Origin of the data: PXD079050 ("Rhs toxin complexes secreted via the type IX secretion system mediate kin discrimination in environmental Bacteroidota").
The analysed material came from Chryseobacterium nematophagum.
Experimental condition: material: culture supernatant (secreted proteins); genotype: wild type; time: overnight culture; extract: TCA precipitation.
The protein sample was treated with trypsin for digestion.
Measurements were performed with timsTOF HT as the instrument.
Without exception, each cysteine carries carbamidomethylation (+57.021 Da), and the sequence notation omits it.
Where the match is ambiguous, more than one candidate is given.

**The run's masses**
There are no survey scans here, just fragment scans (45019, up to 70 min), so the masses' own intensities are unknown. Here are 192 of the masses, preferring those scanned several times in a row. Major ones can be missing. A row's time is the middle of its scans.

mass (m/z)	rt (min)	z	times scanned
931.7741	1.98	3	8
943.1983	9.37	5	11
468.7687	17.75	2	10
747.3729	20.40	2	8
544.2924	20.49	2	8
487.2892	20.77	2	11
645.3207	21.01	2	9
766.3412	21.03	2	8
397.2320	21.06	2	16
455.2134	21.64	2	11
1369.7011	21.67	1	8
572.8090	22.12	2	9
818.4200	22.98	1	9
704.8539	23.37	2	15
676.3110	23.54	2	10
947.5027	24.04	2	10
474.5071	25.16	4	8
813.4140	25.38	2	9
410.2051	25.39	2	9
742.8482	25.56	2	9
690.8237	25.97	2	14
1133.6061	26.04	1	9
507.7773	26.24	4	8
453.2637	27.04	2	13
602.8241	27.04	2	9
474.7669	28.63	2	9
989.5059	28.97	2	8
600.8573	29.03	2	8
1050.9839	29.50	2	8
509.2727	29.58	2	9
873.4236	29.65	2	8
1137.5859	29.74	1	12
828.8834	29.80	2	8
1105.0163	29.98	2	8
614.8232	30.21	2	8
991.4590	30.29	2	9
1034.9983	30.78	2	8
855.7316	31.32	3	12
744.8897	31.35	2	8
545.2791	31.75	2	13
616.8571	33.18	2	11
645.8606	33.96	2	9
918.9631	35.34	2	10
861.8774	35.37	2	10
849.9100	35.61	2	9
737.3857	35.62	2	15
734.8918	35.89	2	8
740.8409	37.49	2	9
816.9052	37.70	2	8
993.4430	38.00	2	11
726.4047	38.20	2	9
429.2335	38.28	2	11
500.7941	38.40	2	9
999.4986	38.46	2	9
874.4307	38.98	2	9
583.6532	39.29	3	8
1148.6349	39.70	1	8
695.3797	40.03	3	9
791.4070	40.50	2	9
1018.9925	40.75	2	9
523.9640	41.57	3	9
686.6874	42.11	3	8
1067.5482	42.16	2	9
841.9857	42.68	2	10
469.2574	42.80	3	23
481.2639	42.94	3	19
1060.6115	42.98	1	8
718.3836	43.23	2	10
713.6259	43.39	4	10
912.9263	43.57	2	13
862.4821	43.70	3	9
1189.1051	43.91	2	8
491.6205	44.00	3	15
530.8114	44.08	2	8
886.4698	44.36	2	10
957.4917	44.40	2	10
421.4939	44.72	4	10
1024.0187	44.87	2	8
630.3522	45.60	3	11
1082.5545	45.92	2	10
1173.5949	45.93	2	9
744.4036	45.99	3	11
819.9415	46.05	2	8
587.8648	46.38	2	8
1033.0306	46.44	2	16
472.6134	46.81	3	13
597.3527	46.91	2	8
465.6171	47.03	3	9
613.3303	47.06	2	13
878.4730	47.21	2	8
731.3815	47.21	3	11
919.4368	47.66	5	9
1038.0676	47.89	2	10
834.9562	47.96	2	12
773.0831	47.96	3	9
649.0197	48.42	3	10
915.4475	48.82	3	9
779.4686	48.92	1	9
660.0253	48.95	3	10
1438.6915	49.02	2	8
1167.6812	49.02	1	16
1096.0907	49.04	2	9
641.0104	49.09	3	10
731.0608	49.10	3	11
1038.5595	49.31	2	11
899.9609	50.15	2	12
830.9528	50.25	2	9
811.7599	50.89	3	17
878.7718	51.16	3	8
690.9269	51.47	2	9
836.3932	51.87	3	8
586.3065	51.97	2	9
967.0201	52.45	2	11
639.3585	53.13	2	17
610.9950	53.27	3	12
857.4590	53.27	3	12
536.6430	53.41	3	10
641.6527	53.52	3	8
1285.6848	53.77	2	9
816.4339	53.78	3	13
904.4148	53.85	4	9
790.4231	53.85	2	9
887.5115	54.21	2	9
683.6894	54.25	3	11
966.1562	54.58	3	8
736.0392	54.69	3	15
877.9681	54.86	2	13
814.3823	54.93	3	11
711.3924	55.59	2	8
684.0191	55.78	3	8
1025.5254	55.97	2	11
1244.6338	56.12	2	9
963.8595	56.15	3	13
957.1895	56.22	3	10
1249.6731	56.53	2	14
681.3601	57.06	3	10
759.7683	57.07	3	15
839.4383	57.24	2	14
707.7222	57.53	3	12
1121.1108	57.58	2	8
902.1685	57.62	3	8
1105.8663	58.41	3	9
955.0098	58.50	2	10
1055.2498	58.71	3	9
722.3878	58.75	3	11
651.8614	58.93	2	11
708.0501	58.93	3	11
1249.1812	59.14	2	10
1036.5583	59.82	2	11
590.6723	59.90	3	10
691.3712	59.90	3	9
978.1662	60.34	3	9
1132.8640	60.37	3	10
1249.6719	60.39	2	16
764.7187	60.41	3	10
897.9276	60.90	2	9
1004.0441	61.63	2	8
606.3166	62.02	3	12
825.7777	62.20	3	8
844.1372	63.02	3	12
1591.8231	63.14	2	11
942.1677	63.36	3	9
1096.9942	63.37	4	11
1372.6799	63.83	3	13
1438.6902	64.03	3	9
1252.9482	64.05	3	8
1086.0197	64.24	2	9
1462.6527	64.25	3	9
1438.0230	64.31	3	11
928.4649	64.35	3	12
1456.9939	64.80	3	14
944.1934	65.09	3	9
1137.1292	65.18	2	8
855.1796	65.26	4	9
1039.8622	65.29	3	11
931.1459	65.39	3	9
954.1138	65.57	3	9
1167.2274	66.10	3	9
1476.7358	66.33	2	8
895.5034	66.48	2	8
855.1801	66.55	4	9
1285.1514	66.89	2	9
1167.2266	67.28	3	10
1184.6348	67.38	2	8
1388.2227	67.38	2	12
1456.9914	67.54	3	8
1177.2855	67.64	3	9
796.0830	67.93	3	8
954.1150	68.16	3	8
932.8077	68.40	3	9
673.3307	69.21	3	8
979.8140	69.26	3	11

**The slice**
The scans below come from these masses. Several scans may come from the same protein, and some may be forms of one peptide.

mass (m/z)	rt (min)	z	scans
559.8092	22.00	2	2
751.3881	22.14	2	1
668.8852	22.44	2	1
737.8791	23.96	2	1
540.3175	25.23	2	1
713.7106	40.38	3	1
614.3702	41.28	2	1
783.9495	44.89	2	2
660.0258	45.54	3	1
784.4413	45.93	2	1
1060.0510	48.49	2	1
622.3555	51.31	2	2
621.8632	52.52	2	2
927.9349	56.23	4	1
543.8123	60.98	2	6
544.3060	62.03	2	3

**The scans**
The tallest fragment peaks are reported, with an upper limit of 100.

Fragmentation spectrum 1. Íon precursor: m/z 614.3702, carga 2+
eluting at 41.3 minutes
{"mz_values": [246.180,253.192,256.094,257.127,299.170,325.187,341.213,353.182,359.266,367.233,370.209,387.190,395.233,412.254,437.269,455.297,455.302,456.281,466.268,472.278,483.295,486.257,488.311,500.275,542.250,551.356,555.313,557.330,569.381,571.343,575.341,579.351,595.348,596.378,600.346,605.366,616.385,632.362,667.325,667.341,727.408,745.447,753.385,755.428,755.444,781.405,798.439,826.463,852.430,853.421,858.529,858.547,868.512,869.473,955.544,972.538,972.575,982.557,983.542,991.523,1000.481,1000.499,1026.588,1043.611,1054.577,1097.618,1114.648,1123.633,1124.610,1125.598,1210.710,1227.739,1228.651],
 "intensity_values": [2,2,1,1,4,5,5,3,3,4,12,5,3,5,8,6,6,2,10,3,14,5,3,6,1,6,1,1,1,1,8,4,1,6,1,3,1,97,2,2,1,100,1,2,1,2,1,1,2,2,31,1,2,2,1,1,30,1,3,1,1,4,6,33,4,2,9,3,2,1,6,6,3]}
Proposed peptide: LAANLIGSEIVK
Est. probability: 99%
Source protein: Aminotransferase class I/II-fold pyridoxal phosphate-dependent enzyme (D1632_11650, A0A3M7L6C9)
Peak identities:
246.180: y2
359.266: y3
488.311: y4
575.341: y5
632.362: y6
745.447: y7
858.529: y8
972.575: y9
1043.611: y10
1114.648: y11
370.209: b4
483.295: b5
596.378: b6
869.473: b9
982.557: b10
557.330: y5-H2O
955.544: y9-NH3
1026.588: y10-NH3
1097.618: y11-NH3
353.182: b4-NH3
466.268: b5-NH3
579.351: b6-NH3
455.297: a5
605.366: precursor-H2O++
1227.739: precursor
257.127: internal AAN
299.170: internal ANL
387.190: internal IGSE
412.254: internal ANLI

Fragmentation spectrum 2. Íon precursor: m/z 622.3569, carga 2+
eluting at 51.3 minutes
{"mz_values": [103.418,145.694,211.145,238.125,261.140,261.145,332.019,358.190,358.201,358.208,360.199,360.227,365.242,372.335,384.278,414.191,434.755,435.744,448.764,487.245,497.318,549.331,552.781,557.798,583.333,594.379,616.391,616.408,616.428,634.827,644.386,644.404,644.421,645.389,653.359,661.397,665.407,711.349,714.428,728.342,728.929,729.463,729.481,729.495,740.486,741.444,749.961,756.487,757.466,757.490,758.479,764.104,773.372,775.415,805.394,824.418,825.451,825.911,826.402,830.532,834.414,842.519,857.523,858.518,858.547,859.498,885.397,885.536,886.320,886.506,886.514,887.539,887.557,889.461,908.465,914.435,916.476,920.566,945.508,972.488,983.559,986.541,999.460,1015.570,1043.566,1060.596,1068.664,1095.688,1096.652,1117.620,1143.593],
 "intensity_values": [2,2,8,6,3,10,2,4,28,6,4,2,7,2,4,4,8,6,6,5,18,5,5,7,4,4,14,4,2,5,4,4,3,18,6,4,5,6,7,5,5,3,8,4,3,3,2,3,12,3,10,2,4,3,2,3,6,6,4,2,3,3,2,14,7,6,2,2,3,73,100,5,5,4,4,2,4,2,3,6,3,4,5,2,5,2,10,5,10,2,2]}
Proposed peptide: RILNFLQ[Deamidated]PIE
Est. probability: 99%
Source protein: Uncharacterized protein (D1632_11755, A0A3M7L6F0)
Peak identities:
261.145: y2
358.201: y3
487.245: y4
497.318: b4
644.386: b5
757.466: b6
886.514: b7
983.559: b8
1096.652: b9
434.755: b7-H2O++
616.391: a5
729.481: a6
858.518: a7

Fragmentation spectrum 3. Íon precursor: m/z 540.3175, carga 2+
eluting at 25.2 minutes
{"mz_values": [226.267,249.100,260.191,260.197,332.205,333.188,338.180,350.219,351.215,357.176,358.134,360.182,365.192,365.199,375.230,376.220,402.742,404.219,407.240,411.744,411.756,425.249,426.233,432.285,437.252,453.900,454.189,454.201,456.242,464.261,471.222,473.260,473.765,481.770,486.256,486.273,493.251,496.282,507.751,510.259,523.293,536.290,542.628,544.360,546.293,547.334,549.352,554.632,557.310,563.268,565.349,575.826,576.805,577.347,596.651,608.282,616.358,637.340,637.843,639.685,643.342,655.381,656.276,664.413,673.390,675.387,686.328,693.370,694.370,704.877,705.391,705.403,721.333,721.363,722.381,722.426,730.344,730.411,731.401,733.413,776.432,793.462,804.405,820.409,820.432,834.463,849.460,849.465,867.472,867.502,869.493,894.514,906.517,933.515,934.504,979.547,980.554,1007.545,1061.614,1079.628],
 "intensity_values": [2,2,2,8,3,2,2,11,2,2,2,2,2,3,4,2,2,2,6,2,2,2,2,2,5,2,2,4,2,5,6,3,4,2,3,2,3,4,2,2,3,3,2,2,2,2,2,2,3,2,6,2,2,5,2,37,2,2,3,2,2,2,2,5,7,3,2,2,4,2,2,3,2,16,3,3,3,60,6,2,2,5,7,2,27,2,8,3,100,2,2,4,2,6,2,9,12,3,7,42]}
Proposed peptide: VLHGGIQDLK
Est. probability: 99%
Source protein: Aminotransferase class I/II-fold pyridoxal phosphate-dependent enzyme (D1632_11650, A0A3M7L6C9)
Peak identities:
260.197: y2
673.390: y6
730.411: y7
867.472: y8
980.554: y9
350.219: b3
407.240: b4
464.261: b5
577.347: b6
705.403: b7
820.432: b8
933.515: b9
486.256: y4-NH3
655.381: y6-H2O
849.460: y8-H2O
481.770: y9-H2O++
332.205: b3-H2O
549.352: a6
1079.628: precursor
357.176: internal IQD
365.192: internal LHGG

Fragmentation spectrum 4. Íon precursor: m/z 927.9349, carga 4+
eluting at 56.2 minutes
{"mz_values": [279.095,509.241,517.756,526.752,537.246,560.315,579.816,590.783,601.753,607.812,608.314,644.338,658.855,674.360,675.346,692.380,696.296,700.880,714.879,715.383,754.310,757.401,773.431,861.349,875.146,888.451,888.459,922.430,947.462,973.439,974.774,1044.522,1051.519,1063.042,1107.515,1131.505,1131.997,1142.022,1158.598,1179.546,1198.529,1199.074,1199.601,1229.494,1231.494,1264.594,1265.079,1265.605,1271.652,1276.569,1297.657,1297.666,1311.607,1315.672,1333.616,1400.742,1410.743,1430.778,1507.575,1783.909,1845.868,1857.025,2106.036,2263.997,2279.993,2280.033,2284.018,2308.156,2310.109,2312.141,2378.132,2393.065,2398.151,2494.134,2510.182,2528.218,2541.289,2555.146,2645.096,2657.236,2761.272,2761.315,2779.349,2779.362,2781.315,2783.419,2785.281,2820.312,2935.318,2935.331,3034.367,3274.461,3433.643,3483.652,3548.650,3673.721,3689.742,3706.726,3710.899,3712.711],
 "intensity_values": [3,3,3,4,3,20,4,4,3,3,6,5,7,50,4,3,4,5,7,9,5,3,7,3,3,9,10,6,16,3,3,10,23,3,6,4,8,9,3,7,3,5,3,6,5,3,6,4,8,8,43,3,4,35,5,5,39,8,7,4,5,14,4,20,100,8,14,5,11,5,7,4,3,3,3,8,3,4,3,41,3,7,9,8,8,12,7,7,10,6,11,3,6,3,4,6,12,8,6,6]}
Proposed peptide: no peptide assigned
Part of the spectrum fits: LLYGHYAEPLGTLPQADHFGESMEYDVNGNITR [z=4] - y5 560.315, y6 674.360, y7 773.431, y8 888.451, b8 947.462, y9 1051.519, y11 1311.607, b12 1315.672, y20 2279.993, b21 2310.109, y22 2494.134, b24 2657.236, y25 2761.272, b25 2820.312, b26 2935.318

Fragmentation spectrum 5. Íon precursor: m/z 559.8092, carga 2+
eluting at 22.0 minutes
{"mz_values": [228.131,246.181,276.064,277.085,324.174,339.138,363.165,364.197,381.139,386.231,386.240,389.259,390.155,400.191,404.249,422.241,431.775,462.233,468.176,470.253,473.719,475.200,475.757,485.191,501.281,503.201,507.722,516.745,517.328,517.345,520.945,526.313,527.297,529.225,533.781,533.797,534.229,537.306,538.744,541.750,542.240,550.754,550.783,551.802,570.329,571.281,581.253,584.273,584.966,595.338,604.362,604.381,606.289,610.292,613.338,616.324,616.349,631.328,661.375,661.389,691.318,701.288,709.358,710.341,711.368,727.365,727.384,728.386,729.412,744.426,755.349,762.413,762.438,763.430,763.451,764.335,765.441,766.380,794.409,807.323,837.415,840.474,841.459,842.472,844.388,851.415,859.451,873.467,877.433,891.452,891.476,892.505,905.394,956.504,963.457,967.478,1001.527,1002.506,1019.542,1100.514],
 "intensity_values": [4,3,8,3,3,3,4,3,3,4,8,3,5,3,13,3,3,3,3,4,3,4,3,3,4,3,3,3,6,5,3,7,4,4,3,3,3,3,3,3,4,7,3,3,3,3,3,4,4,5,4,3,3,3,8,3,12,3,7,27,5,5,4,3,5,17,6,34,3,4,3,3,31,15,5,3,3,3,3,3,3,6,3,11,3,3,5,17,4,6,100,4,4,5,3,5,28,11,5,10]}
Proposed peptide: VQETGSIGTVK
Est. probability: 99%
Source protein: F5/8 type C domain-containing protein (D1632_13725, A0A3M7L7B7)
Peak identities:
246.181: y2
404.249: y4
517.328: y5
604.362: y6
661.389: y7
762.438: y8
891.476: y9
1019.542: y10
228.131: b2
386.240: y4-H2O
744.426: y8-H2O
873.467: y9-H2O
1001.527: y10-H2O
1002.506: y10-NH3
584.273: b6-H2O
755.349: b8-NH3

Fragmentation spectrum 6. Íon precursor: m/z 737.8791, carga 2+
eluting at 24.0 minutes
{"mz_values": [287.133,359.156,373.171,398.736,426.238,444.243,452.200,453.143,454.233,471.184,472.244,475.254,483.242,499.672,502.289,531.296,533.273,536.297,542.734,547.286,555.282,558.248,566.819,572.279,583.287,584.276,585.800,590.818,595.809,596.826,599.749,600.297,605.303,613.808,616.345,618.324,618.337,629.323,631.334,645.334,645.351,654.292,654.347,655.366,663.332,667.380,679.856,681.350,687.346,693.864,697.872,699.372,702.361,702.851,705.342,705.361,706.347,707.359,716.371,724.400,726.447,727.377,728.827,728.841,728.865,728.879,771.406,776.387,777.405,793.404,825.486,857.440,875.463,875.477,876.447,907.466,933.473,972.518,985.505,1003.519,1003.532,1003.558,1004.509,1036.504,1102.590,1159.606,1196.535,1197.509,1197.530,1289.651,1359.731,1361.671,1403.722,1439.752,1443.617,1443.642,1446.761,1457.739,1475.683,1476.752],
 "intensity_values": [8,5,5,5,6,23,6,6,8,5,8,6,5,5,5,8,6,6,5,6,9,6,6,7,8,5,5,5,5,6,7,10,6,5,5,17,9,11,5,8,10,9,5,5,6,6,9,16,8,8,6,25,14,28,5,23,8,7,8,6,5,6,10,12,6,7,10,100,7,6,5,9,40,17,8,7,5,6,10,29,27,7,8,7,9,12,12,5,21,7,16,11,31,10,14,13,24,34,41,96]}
Proposed peptide: LSDGVQVASANTGQK
Est. probability: 99%
Source protein: F5/8 type C domain-containing protein (D1632_13725, A0A3M7L7B7)
Peak identities:
547.286: y5
618.324: y6
705.361: y7
776.387: y8
875.463: y9
1003.519: y10
1102.590: y11
1159.606: y12
1361.671: y14
373.171: b4
472.244: b5
600.297: b6
699.372: b7
857.440: b9
687.346: y7-H2O
985.505: y10-H2O
454.233: b5-H2O
681.350: b7-H2O
728.879: precursor-H2O++
359.156: internal SDGV

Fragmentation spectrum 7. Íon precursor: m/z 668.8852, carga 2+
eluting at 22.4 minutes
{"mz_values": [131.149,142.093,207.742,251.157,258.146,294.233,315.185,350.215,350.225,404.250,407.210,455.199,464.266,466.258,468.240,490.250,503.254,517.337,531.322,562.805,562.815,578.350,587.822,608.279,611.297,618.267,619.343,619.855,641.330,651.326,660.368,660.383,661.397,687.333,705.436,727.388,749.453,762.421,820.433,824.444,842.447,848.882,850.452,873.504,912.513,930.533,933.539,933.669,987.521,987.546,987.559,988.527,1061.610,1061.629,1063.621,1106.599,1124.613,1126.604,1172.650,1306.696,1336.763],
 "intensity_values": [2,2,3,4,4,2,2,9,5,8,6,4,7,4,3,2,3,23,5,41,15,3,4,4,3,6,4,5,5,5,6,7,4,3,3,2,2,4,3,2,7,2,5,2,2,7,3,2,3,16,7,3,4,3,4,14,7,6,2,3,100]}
Against scan 3, this peptide measures about 257.14 Da heavier. Recurring here: that scan's b3, b5 and b8. Shifted by that mass: scan 3's y2 to 517.337 (y4 here), y6 to 930.533 (y8 here), y7 to 987.546 (y9 here), y8 to 1124.613 (y10 here).
Proposed peptide: VLHGGIQDLKEK
Est. probability: 99%
Source protein: Aminotransferase class I/II-fold pyridoxal phosphate-dependent enzyme (D1632_11650, A0A3M7L6C9)
Peak identities:
404.250: y3
517.337: y4
873.504: y7
930.533: y8
987.546: y9
1124.613: y10
562.805: y10++
619.343: y11++
350.215: b3
464.266: b5
820.433: b8
1061.610: b10
258.146: y2-H2O
912.513: y8-H2O
1106.599: y10-H2O
1172.650: b11-H2O
660.368: precursor-NH3++
1336.763: precursor

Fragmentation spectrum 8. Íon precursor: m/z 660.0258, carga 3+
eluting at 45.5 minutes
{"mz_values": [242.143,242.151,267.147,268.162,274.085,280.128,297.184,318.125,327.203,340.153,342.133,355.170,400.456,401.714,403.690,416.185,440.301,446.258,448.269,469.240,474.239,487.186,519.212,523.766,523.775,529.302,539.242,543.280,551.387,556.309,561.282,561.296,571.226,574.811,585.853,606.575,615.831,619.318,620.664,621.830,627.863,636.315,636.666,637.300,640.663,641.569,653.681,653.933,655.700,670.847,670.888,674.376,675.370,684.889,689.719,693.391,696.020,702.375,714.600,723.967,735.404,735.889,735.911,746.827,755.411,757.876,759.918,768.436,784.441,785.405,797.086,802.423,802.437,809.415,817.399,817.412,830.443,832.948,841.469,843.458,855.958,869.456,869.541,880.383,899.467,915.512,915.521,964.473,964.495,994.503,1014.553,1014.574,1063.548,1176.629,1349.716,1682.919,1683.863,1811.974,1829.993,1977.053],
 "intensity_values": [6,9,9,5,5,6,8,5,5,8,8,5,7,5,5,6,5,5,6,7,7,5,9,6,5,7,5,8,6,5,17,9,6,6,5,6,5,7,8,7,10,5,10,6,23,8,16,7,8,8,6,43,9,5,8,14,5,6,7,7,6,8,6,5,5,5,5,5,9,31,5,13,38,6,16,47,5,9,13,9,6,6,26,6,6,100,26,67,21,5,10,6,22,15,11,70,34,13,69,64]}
Proposed peptide: IKSYLNSQKNQLVEEGK
Est. probability: 35%
Source protein: Bifunctional (P)ppGpp synthetase/guanosine-3',5'-bis(Diphosphate) 3'-pyrophosphohydrolase (D1631_09585, A0A3M7LE90), if the peptide is right
Peak identities:
561.282: y5
674.376: y6
802.437: y7
401.714: y7++
1176.629: b10
543.280: y5-H2O
785.405: y7-NH3
621.830: y11-NH3++
702.375: b6-NH3

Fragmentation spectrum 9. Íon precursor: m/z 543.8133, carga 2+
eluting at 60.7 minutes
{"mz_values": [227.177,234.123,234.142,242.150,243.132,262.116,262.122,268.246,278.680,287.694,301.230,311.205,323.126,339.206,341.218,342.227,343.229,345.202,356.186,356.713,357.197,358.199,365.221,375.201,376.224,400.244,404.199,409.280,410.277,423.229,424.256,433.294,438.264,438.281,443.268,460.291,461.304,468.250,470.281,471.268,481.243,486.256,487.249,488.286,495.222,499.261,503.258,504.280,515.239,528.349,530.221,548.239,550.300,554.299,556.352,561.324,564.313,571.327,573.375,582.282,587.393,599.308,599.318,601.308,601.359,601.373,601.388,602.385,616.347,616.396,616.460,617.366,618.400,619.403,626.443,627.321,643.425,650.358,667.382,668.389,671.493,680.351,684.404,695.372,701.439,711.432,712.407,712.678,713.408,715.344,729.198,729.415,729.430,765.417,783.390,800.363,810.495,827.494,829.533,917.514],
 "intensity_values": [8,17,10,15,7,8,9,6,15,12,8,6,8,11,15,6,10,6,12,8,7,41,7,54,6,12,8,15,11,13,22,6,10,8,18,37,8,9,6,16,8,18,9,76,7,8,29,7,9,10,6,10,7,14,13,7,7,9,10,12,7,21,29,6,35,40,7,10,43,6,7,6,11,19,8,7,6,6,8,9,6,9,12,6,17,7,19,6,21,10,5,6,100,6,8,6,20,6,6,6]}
Proposed peptide: ILNFLQPIE
Est. probability: 99%
Source protein: Uncharacterized protein (D1632_11755, A0A3M7L6F0)
Peak identities:
358.199: y3
486.256: y4
227.177: b2
341.218: b3
488.286: b4
601.373: b5
729.430: b6
243.132: y2-H2O
468.250: y4-H2O
470.281: b4-H2O
712.407: b6-NH3
460.291: a4
573.375: a5
701.439: a6
375.201: internal LNF
503.258: internal NFLQ

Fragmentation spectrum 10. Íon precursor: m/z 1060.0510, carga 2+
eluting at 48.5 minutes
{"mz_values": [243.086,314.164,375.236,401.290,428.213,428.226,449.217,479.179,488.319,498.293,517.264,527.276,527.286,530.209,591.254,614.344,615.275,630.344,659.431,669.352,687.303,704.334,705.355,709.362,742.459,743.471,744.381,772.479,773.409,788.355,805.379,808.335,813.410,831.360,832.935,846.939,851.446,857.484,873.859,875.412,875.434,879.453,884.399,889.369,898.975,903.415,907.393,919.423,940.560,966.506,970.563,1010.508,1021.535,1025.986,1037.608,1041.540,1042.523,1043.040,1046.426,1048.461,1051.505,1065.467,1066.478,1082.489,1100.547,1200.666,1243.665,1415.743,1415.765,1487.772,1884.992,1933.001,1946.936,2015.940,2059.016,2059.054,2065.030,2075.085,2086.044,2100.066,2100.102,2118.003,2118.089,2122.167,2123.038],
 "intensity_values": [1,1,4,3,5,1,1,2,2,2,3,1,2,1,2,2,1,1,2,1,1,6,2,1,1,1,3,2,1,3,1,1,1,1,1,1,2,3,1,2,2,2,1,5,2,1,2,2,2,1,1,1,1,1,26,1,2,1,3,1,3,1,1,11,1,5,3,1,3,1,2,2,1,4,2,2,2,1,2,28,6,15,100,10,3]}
Proposed peptide: AYQNNLTNYPPANGLLSLR
Est. probability: 99%
Source protein: Aminotransferase class I/II-fold pyridoxal phosphate-dependent enzyme (D1632_11650, A0A3M7L6C9)
Peak identities:
375.236: y3
488.319: y4
772.479: y7
940.560: y9
1037.608: y10
1200.666: y11
1415.765: y13
1884.992: y17
591.254: b5
704.334: b6
805.379: b7
919.423: b8
1082.489: b9
687.303: b6-NH3
788.355: b7-NH3
1065.467: b9-NH3
1066.478: b9-NH3 M+1

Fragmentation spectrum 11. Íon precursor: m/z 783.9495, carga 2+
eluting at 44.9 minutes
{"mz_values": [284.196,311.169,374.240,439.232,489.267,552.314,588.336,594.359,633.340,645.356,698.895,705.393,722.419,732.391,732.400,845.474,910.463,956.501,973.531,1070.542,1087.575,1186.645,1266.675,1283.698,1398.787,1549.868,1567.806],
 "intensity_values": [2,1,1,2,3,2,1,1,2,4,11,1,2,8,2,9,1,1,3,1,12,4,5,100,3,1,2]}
Proposed peptide: VALPVNQLSGVDNLK
Est. probability: 99%
Source protein: F5/8 type C domain-containing protein (D1632_13725, A0A3M7L7B7)
Peak identities:
374.240: y3
489.267: y4
588.336: y5
645.356: y6
732.391: y7
845.474: y8
973.531: y9
1087.575: y10
1186.645: y11
1283.698: y12
698.895: y13++
284.196: b3
594.359: b6
722.419: b7
956.501: y9-NH3
1070.542: y10-NH3
1266.675: y12-NH3
633.340: y12-H2O++
705.393: b7-NH3
311.169: internal PVN
439.232: internal PVNQ
552.314: internal PVNQL

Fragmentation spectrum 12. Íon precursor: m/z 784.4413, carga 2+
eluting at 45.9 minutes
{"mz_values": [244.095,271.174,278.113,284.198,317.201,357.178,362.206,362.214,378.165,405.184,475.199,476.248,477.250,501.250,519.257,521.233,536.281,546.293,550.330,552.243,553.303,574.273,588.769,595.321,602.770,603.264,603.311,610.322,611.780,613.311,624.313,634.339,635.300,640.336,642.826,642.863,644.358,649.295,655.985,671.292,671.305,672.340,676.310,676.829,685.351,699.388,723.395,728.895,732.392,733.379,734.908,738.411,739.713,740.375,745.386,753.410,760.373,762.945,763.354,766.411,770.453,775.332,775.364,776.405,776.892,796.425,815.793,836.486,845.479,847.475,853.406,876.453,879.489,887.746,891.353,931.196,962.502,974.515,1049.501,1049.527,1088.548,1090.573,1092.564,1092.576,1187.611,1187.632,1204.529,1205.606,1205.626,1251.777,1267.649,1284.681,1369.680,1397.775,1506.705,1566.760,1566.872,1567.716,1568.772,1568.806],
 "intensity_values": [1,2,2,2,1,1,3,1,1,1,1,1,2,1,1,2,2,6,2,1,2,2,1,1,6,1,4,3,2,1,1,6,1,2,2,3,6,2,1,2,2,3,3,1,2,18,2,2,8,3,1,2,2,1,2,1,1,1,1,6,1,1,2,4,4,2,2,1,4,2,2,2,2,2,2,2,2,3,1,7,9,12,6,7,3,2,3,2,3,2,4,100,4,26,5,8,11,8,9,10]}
Compared with scan 11, the neutral mass is about 0.98 Da heavier. Shared peaks include that scan's b3, y7 and y8. Moved by the same mass: scan 11's b7 to 723.395, y9 to 974.515, y10 to 1088.548, y11 to 1187.632, y12 to 1284.681.
Proposed peptide: VALPVNQ[Deamidated]LSGVDNLK
Est. probability: 95%
Source protein: F5/8 type C domain-containing protein (D1632_13725, A0A3M7L7B7)
Peak identities:
732.392: y7
845.479: y8
974.515: y9
1088.548: y10
1187.632: y11
1284.681: y12
1397.775: y13
699.388: y13++
734.908: y14++
284.198: b3
723.395: b7
836.486: b8
1267.649: y12-NH3
634.339: y12-NH3++
244.095: internal NQ[Deamidated]
357.178: internal NQ[Deamidated]L
553.303: internal PVNQ[Deamidated]L
640.336: internal PVNQ[Deamidated]LS

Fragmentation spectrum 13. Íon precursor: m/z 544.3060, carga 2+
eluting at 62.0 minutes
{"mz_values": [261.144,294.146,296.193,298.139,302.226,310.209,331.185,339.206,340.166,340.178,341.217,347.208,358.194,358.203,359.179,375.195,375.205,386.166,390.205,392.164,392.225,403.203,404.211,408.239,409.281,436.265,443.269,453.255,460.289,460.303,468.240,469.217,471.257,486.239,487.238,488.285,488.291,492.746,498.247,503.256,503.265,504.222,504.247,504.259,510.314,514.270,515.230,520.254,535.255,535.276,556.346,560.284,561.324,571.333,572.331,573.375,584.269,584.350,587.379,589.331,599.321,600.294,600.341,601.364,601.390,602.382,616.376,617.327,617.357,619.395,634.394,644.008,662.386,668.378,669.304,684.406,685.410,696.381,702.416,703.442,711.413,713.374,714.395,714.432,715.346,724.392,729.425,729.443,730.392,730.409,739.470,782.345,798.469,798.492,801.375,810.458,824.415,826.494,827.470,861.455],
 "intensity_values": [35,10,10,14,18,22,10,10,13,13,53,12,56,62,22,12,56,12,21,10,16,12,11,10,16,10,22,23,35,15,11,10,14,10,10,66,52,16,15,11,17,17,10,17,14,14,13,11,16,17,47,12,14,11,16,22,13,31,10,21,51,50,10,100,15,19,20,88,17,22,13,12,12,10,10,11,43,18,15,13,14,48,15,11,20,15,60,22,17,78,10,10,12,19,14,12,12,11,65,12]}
Against scan 9, this peptide measures about 0.99 Da heavier. Shared peaks include scan 9's b3, b4, b5 and y3. Moved by the same mass: scan 9's b6 to 730.409, y4 to 487.238.
Proposed peptide: ILNFLQ[Deamidated]PIE
Est. probability: 90%
Source protein: Uncharacterized protein (D1632_11755, A0A3M7L6F0)
Peak identities:
261.144: y2
358.194: y3
487.238: y4
341.217: b3
488.285: b4
601.364: b5
730.409: b6
827.470: b7
471.257: b4-NH3
584.350: b5-NH3
713.374: b6-NH3
460.289: a4
573.375: a5
702.416: a6
504.247: internal NFLQ[Deamidated]

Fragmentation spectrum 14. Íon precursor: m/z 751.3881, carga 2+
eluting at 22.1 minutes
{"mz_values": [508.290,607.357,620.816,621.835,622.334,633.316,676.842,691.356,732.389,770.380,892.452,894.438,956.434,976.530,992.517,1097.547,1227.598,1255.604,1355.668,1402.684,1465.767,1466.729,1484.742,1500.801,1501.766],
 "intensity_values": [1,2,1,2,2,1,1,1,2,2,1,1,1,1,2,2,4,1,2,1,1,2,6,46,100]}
Proposed peptide: VAGVGRDDASGLEQK
Est. probability: 90%
Source protein: F5/8 type C domain-containing protein (D1632_13725, A0A3M7L7B7)
Peak identities:
732.389: y7
1402.684: y14
770.380: b8
1227.598: b13
1355.668: b14
1501.766: precursor

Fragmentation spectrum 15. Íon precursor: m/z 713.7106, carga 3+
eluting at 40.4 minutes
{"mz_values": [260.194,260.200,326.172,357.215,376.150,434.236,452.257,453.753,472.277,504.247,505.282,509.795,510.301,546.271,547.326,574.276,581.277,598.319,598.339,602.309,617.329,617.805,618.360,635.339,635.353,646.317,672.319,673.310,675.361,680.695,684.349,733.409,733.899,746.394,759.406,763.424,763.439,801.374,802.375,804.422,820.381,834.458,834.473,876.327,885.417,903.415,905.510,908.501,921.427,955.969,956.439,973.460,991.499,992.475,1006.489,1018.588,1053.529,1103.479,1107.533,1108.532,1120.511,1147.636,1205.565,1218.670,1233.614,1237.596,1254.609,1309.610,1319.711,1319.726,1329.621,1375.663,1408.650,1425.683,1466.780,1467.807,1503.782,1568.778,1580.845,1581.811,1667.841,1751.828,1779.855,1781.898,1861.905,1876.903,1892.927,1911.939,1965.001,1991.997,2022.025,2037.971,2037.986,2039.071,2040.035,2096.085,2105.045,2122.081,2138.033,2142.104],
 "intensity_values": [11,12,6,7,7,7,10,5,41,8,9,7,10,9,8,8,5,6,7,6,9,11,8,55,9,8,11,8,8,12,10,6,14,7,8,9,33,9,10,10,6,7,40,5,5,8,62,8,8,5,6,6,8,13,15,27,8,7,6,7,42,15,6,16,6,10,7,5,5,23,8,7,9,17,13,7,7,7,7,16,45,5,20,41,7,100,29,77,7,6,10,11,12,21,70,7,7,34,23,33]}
Proposed peptide: none found
Part of the spectrum fits: VKENSNFTAELAAKYPDIK [z=3] - b3 357.215, y4 472.277, y5 635.339, y6 763.439, y7 834.473, y8 905.510, y9 1018.588, y10 1147.636, y11 1218.670, b11 1233.614, y12 1319.726, y13 1466.780, b14 1503.782, y16 1781.898, b18 1991.997

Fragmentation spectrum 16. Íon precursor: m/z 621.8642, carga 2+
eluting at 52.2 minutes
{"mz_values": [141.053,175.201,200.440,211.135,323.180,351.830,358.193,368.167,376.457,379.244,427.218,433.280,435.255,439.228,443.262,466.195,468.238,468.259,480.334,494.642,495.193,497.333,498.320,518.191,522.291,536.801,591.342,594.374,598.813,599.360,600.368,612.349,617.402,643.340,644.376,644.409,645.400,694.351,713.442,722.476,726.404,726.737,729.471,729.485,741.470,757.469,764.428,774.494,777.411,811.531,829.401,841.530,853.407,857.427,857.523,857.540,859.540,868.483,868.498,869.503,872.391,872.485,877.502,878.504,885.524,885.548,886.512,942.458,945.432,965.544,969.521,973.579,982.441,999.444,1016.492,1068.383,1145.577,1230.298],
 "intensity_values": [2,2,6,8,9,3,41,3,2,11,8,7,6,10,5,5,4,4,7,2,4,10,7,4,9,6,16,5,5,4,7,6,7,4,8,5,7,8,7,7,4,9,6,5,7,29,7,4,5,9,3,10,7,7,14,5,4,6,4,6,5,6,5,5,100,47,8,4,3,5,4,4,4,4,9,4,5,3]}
Against scan 2, the neutral mass is about 0.99 Da lighter. The peaks in common include that scan's b5, b6 and y3. Shifted by that mass: that scan's b7 to 885.524.
Proposed peptide: RILNFLQPIE
Est. probability: 90%
Source protein: Uncharacterized protein (D1632_11755, A0A3M7L6F0)
Peak identities:
358.193: y3
644.376: b5
757.469: b6
379.244: b6++
885.524: b7
443.262: b7++
468.238: y4-H2O
868.498: b7-NH3
965.544: b8-NH3
729.471: a6
857.523: a7

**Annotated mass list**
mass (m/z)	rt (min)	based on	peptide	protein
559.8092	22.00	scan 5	VQETGSIGTVK	F5/8 type C domain-containing protein (A0A3M7L7B7)
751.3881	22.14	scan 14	VAGVGRDDASGLEQK	F5/8 type C domain-containing protein (A0A3M7L7B7)
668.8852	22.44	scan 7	VLHGGIQDLKEK	Aminotransferase class I/II-fold pyridoxal phosphate-dependent enzyme (A0A3M7L6C9)
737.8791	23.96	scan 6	LSDGVQVASANTGQK	F5/8 type C domain-containing protein (A0A3M7L7B7)
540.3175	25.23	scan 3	VLHGGIQDLK	Aminotransferase class I/II-fold pyridoxal phosphate-dependent enzyme (A0A3M7L6C9)
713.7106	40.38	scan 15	unknown	-
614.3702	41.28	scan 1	LAANLIGSEIVK	Aminotransferase class I/II-fold pyridoxal phosphate-dependent enzyme (A0A3M7L6C9)
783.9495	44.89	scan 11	VALPVNQLSGVDNLK	F5/8 type C domain-containing protein (A0A3M7L7B7)
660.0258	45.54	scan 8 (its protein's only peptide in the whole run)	IKSYLNSQKNQLVEEGK (only a guess)	Bifunctional (P)ppGpp synthetase/guanosine-3',5'-bis(Diphosphate) 3'-pyrophosphohydrolase (A0A3M7LE90), if the peptide is right (rests on one peptide)
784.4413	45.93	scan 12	VALPVNQ[Deamidated]LSGVDNLK	F5/8 type C domain-containing protein (A0A3M7L7B7)
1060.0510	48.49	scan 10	AYQNNLTNYPPANGLLSLR	Aminotransferase class I/II-fold pyridoxal phosphate-dependent enzyme (A0A3M7L6C9)
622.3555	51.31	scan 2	RILNFLQ[Deamidated]PIE	Uncharacterized protein (A0A3M7L6F0)
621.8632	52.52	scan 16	RILNFLQPIE	Uncharacterized protein (A0A3M7L6F0)
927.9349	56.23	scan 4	unknown	-
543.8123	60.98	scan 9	ILNFLQPIE	Uncharacterized protein (A0A3M7L6F0)
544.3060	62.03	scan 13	ILNFLQ[Deamidated]PIE	Uncharacterized protein (A0A3M7L6F0)

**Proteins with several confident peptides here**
- Scans 1, 3, 7 and 10: 4 peptides of Aminotransferase class I/II-fold pyridoxal phosphate-dependent enzyme (D1632_11650, A0A3M7L6C9). These scans cover residues 6-17, 58-76 and 314-325 of its 417 residues.
- Scans 2, 9, 13 and 16: 2 peptides of Uncharacterized protein (D1632_11755, A0A3M7L6F0). These scans cover residues 269-278 of its 278 residues.
- Scans 5, 6, 11, 12 and 14: 4 peptides of F5/8 type C domain-containing protein (D1632_13725, A0A3M7L7B7). These scans cover residues 367-392, 1221-1235 and 1860-1874 of its 2396 residues.